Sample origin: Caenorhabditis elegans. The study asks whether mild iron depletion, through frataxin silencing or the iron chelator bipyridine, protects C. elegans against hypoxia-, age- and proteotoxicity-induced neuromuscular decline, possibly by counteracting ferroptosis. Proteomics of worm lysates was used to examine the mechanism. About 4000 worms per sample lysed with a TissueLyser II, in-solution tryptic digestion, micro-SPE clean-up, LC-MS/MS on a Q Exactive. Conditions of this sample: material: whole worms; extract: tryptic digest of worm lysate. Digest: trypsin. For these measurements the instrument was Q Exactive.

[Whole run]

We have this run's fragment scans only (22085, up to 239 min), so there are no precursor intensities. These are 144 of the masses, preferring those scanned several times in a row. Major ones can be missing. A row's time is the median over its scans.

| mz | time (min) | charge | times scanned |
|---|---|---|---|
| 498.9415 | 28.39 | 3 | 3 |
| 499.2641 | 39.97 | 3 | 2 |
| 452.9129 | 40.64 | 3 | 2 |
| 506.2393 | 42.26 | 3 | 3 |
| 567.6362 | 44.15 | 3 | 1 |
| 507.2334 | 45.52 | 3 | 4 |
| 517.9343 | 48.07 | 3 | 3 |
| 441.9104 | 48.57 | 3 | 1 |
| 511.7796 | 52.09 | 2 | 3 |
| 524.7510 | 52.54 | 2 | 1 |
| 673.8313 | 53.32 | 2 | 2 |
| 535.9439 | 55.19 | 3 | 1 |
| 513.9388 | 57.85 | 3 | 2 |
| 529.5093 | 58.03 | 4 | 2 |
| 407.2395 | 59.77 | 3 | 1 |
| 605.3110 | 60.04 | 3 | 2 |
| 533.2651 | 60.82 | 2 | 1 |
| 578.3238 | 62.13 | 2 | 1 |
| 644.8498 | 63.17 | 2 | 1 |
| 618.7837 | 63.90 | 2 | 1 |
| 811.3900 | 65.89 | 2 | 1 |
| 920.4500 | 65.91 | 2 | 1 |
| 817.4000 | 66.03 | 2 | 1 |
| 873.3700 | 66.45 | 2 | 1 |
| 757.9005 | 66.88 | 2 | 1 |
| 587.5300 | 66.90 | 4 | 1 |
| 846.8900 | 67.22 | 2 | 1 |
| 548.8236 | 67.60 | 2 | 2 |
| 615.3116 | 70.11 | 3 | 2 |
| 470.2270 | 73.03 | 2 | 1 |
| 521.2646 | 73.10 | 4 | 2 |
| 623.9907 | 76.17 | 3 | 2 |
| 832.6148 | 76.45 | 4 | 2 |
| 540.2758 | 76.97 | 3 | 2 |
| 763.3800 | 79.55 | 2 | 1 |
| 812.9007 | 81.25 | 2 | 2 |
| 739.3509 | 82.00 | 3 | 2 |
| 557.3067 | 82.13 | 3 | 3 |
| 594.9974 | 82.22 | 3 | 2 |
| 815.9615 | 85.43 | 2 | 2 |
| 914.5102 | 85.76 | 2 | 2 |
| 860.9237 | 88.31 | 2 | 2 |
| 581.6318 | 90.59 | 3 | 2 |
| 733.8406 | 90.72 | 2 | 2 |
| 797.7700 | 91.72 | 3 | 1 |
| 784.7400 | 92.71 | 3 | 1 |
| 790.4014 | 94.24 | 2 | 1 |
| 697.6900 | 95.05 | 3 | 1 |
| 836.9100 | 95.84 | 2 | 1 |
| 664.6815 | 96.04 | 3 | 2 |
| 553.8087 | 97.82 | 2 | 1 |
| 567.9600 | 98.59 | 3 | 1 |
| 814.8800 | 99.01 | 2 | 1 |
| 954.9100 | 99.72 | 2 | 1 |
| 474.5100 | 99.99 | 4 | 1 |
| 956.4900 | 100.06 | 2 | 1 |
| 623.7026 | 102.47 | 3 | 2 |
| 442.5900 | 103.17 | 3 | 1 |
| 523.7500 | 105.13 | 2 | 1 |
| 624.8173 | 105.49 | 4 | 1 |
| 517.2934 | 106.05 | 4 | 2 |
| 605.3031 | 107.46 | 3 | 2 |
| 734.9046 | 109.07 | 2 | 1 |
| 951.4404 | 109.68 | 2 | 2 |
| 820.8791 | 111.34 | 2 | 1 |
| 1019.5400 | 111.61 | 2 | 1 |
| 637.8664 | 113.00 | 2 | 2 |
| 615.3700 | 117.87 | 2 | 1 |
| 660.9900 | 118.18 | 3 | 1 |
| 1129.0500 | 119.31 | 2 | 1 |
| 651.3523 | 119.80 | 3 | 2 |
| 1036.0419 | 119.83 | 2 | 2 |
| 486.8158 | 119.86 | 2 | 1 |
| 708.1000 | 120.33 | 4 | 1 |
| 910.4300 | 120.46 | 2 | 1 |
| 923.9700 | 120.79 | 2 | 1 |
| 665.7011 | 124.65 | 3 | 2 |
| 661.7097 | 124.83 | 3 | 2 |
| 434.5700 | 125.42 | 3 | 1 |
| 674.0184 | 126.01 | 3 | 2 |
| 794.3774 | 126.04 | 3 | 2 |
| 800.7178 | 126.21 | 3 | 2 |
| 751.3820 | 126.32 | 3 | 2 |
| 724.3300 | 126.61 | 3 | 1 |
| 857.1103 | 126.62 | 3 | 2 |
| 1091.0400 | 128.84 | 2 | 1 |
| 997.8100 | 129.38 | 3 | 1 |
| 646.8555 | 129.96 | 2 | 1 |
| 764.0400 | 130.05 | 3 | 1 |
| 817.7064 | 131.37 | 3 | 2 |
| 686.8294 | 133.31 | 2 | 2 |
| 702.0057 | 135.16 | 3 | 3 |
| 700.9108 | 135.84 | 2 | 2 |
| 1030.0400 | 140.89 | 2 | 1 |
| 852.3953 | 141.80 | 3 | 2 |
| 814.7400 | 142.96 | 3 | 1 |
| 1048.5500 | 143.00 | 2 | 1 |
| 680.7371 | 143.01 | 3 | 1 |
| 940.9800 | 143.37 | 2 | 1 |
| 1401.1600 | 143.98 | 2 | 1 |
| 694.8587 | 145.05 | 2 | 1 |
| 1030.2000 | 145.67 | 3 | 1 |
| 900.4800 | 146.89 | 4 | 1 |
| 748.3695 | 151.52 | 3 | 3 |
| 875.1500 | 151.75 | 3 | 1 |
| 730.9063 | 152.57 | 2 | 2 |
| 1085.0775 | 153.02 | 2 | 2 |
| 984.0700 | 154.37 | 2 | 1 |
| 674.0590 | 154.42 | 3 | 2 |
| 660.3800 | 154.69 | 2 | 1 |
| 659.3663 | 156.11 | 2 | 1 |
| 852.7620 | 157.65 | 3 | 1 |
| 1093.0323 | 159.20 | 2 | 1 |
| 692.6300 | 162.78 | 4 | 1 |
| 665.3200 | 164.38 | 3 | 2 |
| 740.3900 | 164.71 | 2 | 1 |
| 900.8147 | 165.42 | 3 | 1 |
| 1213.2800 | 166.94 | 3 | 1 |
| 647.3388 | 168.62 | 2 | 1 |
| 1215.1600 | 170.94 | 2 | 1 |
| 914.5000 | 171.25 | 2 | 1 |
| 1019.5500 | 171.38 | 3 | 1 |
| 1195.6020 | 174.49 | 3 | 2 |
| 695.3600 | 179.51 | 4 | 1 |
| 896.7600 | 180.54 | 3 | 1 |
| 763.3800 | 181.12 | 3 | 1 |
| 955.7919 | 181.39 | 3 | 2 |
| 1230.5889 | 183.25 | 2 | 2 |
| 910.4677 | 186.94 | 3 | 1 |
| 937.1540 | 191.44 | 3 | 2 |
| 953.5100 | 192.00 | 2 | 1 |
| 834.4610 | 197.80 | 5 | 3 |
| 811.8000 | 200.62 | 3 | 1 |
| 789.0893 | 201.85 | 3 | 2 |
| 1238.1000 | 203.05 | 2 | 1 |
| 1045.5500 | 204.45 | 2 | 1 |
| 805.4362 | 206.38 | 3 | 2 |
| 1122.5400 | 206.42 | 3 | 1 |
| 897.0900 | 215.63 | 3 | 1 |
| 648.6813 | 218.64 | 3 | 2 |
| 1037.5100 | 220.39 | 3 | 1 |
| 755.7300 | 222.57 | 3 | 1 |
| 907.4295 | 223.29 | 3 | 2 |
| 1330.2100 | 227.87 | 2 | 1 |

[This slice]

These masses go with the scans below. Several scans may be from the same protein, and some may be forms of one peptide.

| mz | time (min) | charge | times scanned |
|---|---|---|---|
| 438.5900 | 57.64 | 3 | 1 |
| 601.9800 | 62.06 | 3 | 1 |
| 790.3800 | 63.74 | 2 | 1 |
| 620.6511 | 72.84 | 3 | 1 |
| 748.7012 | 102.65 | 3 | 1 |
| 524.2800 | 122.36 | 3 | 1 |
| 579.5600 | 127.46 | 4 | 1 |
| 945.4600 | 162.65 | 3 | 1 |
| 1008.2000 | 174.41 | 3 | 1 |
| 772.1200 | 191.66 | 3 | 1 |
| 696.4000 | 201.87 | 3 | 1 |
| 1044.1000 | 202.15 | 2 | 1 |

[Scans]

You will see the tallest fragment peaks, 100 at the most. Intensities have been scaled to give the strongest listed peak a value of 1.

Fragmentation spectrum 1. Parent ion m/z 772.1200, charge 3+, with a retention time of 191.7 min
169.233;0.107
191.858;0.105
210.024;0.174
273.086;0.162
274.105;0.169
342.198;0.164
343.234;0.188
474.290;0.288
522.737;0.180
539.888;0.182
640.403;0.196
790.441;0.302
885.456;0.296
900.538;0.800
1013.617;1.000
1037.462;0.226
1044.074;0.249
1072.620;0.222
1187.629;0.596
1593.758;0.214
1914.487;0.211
Candidate sequences:
* VKLGEIAGYAGQLIDVLVVVEK selected as M+1, 60%
Source protein: Probable replication factor A 73 kDa subunit (rpa-1, Q19537), if the peptide is right
Assigned peaks: {"342.198": "int(LID)", "474.290": "y4", "640.403": "b6", "900.538": "y8", "1013.617": "y9", "1187.629": "b12"}

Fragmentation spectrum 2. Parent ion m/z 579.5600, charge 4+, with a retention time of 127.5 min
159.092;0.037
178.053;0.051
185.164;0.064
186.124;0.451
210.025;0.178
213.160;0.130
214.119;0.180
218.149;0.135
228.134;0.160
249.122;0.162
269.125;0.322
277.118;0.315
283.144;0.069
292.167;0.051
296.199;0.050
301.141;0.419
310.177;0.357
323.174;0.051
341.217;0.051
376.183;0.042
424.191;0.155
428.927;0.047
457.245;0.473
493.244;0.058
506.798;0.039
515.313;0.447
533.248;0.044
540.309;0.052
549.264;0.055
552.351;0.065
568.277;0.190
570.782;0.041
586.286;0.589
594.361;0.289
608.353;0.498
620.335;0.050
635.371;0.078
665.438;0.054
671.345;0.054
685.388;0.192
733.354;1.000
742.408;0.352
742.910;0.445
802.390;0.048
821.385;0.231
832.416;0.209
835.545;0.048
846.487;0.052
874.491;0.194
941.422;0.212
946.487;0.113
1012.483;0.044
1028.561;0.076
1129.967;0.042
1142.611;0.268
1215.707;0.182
Candidate sequences:
* NVKPILVAHGWPGNVFEFYK, 90%
Source protein: Epoxide hydrolase (CELE_W01A11.1, Q23068)
Assigned peaks: {"159.092": "imm W", "185.164": "int(LV-CO)", "186.124": "a2", "213.160": "int(LV)", "214.119": "b2", "249.122": "int(FE-CO)", "269.125": "int(PGN)", "277.118": "int(FE)", "292.167": "y2-H2O", "310.177": "y2", "376.183": "int(VFE)", "457.245": "y3", "493.244": "y8-H2O^2+", "506.798": "b10-NH3^2+", "515.313": "b10^2+", "552.351": "b5", "568.277": "y4-H2O", "586.286": "y4", "608.353": "b11^2+", "620.335": "b17^3+", "665.438": "b6", "685.388": "b13^2+", "733.354": "y5", "742.408": "b14^2+", "742.910": "b14^2+ M+1", "832.416": "y6", "835.545": "b8", "1215.707": "b11"}

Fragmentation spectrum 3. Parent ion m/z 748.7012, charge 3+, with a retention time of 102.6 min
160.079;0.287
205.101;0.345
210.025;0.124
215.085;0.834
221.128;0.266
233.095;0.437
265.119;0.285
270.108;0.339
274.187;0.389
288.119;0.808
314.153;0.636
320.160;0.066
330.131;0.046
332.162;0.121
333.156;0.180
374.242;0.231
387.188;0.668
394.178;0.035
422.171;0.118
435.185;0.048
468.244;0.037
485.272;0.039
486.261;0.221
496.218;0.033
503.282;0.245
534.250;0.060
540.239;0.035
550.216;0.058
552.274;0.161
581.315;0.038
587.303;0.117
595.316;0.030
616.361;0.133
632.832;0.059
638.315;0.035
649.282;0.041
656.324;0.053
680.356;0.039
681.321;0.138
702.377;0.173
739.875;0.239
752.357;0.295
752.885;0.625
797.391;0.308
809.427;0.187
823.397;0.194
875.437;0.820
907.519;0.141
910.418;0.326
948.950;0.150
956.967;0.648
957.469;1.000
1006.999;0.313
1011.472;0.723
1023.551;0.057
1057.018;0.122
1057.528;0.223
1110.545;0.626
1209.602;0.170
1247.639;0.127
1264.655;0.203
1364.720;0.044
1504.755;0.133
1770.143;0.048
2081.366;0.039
Candidate sequences:
* MTVYGVDDVNQDKYIENLK, 99%
Source protein: Probable replication factor A 73 kDa subunit (rpa-1, Q19537)
Assigned peaks: {"205.101": "a2", "215.085": "b2-H2O", "233.095": "b2", "314.153": "b3-H2O", "320.160": "int(VYG)", "330.131": "int(VDD)", "332.162": "b3", "374.242": "y3", "435.185": "int(YGVD)", "485.272": "y4-H2O", "486.261": "y4-NH3", "503.282": "y4", "616.361": "y5", "632.832": "y10^2+", "638.315": "y16^3+", "739.875": "y12^2+", "797.391": "y13^2+", "875.437": "y15^2+", "907.519": "y7", "956.967": "y16^2+", "957.469": "y16^2+ M+1", "1057.018": "y18^2+", "1057.528": "y18^2+ M+1", "1247.639": "y10-NH3", "1264.655": "y10"}

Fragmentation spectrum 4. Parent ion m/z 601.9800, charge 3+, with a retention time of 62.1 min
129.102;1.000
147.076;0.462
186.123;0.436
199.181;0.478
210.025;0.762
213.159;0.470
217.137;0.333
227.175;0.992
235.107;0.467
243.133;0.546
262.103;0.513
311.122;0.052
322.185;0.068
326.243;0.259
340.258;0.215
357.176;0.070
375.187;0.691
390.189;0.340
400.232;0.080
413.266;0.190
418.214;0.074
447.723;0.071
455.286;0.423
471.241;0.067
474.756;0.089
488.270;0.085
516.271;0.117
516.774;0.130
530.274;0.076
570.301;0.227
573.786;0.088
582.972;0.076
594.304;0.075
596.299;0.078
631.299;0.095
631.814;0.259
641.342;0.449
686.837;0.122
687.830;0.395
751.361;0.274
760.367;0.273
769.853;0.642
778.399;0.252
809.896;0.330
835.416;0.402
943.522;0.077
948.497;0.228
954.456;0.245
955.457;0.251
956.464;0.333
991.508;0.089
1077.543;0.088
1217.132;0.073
Candidate sequences:
* GKVEQGEQLGHAFTFR, 90%
Source protein: Probable replication factor A 73 kDa subunit (rpa-1, Q19537)
Assigned peaks: {"186.123": "b2", "322.185": "y2", "357.176": "int(VEQ)", "418.214": "y7^2+", "474.756": "y8^2+", "530.274": "y9-NH3^2+", "570.301": "y4", "573.786": "b11-NH3^2+", "582.972": "y15^3+", "594.304": "y10-H2O^2+", "596.299": "p-NH3^3+", "631.814": "y11^2+", "641.342": "y5", "686.837": "y12-H2O^2+", "751.361": "y13-H2O^2+", "760.367": "y13^2+", "778.399": "y6", "809.896": "y14^2+", "835.416": "y7", "948.497": "y8"}

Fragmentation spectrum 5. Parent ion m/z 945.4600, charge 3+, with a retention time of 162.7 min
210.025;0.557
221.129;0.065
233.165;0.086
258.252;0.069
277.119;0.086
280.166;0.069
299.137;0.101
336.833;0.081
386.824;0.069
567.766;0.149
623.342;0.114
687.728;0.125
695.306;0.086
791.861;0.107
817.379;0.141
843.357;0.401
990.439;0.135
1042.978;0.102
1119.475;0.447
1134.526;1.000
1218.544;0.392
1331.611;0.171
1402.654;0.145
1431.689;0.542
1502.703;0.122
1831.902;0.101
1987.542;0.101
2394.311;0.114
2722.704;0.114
Candidate sequences:
* HGIDSDFAFEVIAPSIPGYGWSDQPK selected as M+1, 90%
Source protein: Epoxide hydrolase (CELE_W01A11.1, Q23068)
Assigned peaks: {"277.119": "int(FE)", "567.766": "y10^2+", "817.379": "y7", "843.357": "b8", "990.439": "b9", "1119.475": "b10", "1134.526": "y10", "1218.544": "b11", "1331.611": "b12", "1402.654": "b13", "1431.689": "y13", "1502.703": "y14"}

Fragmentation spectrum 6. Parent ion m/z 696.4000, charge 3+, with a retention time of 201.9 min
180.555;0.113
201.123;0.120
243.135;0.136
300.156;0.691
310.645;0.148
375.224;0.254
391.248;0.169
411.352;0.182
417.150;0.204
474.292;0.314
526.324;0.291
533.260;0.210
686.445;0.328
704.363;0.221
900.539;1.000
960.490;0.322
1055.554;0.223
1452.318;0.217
Candidate sequences:
* LGEIAGYAGQLIDVLVVVEK selected as M+1, 90%
Source protein: Probable replication factor A 73 kDa subunit (rpa-1, Q19537)
Assigned peaks: {"243.135": "int(EI)", "300.156": "b3", "375.224": "y3", "474.292": "y4", "686.445": "y6", "704.363": "b7", "900.539": "y8", "1055.554": "b11-H2O"}

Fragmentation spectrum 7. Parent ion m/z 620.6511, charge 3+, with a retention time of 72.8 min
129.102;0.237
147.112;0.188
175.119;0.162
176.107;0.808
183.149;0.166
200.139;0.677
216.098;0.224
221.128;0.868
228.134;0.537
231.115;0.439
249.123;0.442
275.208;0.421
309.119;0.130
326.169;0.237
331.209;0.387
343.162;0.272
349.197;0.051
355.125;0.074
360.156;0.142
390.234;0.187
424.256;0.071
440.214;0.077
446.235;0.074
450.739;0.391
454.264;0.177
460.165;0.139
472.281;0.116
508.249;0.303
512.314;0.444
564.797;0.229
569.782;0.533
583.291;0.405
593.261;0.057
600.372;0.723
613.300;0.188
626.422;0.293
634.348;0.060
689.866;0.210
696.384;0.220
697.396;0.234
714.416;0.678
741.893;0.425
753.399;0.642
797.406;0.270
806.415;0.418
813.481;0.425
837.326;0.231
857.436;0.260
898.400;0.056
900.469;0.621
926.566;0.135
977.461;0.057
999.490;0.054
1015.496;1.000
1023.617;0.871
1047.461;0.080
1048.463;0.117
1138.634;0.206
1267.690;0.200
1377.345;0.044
Candidate sequences:
* FTESQEDPLVNPIDKK, 99%
Source protein: G protein gamma domain-containing protein (gpc-2, G5ECT6)
Assigned peaks: {"129.102": "y1-H2O", "147.112": "y1", "216.098": "int(SQ)", "221.128": "a2", "231.115": "b2-H2O", "249.123": "b2", "275.208": "y2", "326.169": "int(DPL)", "349.197": "y6-NH3^2+", "360.156": "b3-H2O", "390.234": "y3", "424.256": "int(PLVN)", "440.214": "int(NPID)", "454.264": "int(PIDK)", "460.165": "int(SQED)", "512.314": "y9^2+", "593.261": "b5", "600.372": "y5", "634.348": "y11^2+", "689.866": "y12-NH3^2+", "714.416": "y6", "741.893": "y13^2+", "797.406": "y14-H2O^2+", "806.415": "y14^2+", "813.481": "y7", "837.326": "b7", "926.566": "y8", "1023.617": "y9", "1047.461": "b9", "1138.634": "y10", "1267.690": "y11"}

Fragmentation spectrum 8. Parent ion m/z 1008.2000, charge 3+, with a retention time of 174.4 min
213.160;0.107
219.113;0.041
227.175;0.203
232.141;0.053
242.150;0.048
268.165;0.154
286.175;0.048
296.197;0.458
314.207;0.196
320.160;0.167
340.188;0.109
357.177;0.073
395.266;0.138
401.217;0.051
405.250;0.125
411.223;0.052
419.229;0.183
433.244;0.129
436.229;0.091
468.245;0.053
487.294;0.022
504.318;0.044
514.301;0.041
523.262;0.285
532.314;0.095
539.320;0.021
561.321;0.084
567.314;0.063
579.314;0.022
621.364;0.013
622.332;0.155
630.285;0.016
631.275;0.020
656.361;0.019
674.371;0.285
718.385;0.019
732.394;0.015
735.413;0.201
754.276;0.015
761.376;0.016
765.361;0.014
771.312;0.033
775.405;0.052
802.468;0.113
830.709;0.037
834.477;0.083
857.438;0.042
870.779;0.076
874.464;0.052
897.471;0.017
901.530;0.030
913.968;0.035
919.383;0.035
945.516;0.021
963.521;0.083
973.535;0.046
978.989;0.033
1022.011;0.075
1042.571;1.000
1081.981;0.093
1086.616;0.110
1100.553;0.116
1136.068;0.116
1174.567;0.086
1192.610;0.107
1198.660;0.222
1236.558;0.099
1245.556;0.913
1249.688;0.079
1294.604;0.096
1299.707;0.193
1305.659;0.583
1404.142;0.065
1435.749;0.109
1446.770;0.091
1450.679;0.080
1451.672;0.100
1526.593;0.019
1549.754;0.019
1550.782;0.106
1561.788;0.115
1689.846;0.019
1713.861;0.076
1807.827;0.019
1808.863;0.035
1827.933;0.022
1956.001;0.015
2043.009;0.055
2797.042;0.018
Candidate sequences:
* IISVPEIAGVSELYDWYANVKPTTEVK selected as M+1, 99%
Source protein: Probable replication factor A 73 kDa subunit (rpa-1, Q19537)
Assigned peaks: {"227.175": "b2", "242.150": "int(IAG)", "296.197": "b3-H2O", "314.207": "b3", "340.188": "int(PEI)", "395.266": "b4-H2O", "411.223": "int(PEIA)", "468.245": "int(PEIAG)", "567.314": "int(PEIAGV)", "621.364": "b6-H2O", "656.361": "y6-H2O", "674.371": "y6", "718.385": "y12^2+", "802.468": "y7", "857.438": "y14^2+", "901.530": "y8", "913.968": "y15^2+", "1022.011": "y17^2+", "1086.616": "y10", "1249.688": "y11", "1435.749": "y12", "1550.782": "y13", "1713.861": "y14", "1956.001": "y16", "2043.009": "y17"}

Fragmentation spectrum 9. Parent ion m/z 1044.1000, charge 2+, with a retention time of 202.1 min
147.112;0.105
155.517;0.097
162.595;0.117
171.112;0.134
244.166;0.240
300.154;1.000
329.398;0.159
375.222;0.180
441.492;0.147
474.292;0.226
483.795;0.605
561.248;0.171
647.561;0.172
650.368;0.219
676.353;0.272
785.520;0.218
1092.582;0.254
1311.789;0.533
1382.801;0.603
Candidate sequences:
* LGEIAGYAGQLIDVLVVVEK selected as M+1, 90%
Source protein: Probable replication factor A 73 kDa subunit (rpa-1, Q19537)
Assigned peaks: {"147.112": "y1", "171.112": "b2", "300.154": "b3", "375.222": "y3", "474.292": "y4", "1311.789": "y12"}

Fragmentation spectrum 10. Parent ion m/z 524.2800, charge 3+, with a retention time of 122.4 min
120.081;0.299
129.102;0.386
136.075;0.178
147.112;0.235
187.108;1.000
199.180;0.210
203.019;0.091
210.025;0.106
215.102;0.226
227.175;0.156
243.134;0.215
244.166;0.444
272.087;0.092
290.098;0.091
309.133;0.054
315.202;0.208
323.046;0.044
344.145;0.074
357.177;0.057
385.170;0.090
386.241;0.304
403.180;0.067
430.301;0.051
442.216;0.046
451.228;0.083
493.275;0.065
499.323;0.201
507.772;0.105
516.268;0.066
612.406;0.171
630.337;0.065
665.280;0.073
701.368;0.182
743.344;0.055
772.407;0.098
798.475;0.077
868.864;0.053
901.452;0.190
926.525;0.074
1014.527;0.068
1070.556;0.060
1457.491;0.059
Candidate sequences:
* SDSIIEAGGELLAAPK, 99%
Source protein: Probable replication factor A 73 kDa subunit (rpa-1, Q19537)
Assigned peaks: {"129.102": "y1-H2O", "147.112": "y1", "244.166": "y2", "272.087": "b3-H2O", "290.098": "b3", "315.202": "y3", "357.177": "int(GGEL)", "385.170": "b4-H2O", "386.241": "y4", "403.180": "b4", "499.323": "y5", "516.268": "b5", "612.406": "y6", "798.475": "y8", "926.525": "y10"}

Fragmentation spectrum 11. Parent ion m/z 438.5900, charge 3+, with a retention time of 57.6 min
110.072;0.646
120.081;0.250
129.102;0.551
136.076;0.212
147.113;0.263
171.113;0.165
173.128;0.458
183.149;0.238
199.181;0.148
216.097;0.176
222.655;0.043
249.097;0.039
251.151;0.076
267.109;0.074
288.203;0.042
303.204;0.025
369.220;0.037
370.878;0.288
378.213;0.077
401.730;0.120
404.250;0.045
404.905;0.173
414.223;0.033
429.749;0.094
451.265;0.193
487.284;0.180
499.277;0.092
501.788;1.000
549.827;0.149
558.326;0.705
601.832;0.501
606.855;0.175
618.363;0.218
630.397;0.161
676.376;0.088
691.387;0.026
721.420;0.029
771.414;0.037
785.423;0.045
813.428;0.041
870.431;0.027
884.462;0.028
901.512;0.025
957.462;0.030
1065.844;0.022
Candidate sequences:
* TPITVSAAELRR, 99%
Source protein: G protein gamma domain-containing protein (gpc-2, G5ECT6)
Assigned peaks: {"171.113": "a2", "222.655": "y3^2+", "401.730": "y7^2+", "404.905": "y11^3+", "451.265": "y8^2+", "501.788": "y9^2+", "558.326": "y10^2+", "606.855": "y11^2+", "785.423": "y7-NH3", "901.512": "y8"}

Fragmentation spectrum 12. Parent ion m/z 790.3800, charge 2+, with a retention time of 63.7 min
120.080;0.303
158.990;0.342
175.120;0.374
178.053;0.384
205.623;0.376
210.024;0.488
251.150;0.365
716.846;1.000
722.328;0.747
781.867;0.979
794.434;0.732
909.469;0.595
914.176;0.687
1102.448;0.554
Candidate sequences:
* FNNTGHDYEITLR, 90%
Source protein: Probable replication factor A 73 kDa subunit (rpa-1, Q19537)
Assigned peaks: {"120.080": "imm F", "175.120": "y1", "716.846": "y12^2+", "781.867": "p-NH3^2+", "794.434": "y6", "909.469": "y7"}

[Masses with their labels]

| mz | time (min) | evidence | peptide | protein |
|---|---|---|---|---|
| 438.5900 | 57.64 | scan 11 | TPITVSAAELRR | gpc-2 |
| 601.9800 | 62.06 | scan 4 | GKVEQGEQLGHAFTFR | rpa-1 |
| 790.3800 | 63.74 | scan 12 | FNNTGHDYEITLR | rpa-1 |
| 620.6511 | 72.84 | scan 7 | FTESQEDPLVNPIDKK | gpc-2 |
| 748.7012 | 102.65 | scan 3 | MTVYGVDDVNQDKYIENLK | rpa-1 |
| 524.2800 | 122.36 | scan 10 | SDSIIEAGGELLAAPK | rpa-1 |
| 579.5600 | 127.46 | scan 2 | NVKPILVAHGWPGNVFEFYK | Epoxide hydrolase (Q23068) |
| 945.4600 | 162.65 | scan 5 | HGIDSDFAFEVIAPSIPGYGWSDQPK selected as M+1 | Epoxide hydrolase (Q23068) |
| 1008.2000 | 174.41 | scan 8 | IISVPEIAGVSELYDWYANVKPTTEVK selected as M+1 | rpa-1 |
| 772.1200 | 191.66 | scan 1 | VKLGEIAGYAGQLIDVLVVVEK selected as M+1 (uncertain) | rpa-1, if the peptide is right |
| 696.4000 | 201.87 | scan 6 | LGEIAGYAGQLIDVLVVVEK selected as M+1 | rpa-1 |
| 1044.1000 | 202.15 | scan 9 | LGEIAGYAGQLIDVLVVVEK selected as M+1 | rpa-1 |

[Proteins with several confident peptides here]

- Scans 2 and 5: 2 peptides of Epoxide hydrolase (CELE_W01A11.1, Q23068). These scans cover residues 141-160 and 171-196 of its 452 residues.
- Scans 3, 4, 6, 8, 9, 10 and 12: 6 peptides of Probable replication factor A 73 kDa subunit (rpa-1, Q19537). These scans cover residues 48-63, 307-335, 343-362, 439-465 and 625-643 of its 655 residues. Scan 1 may belong here too.
- Scans 7 and 11: 2 peptides of G protein gamma domain-containing protein (gpc-2, G5ECT6). These scans cover residues 22-49 of its 62 residues.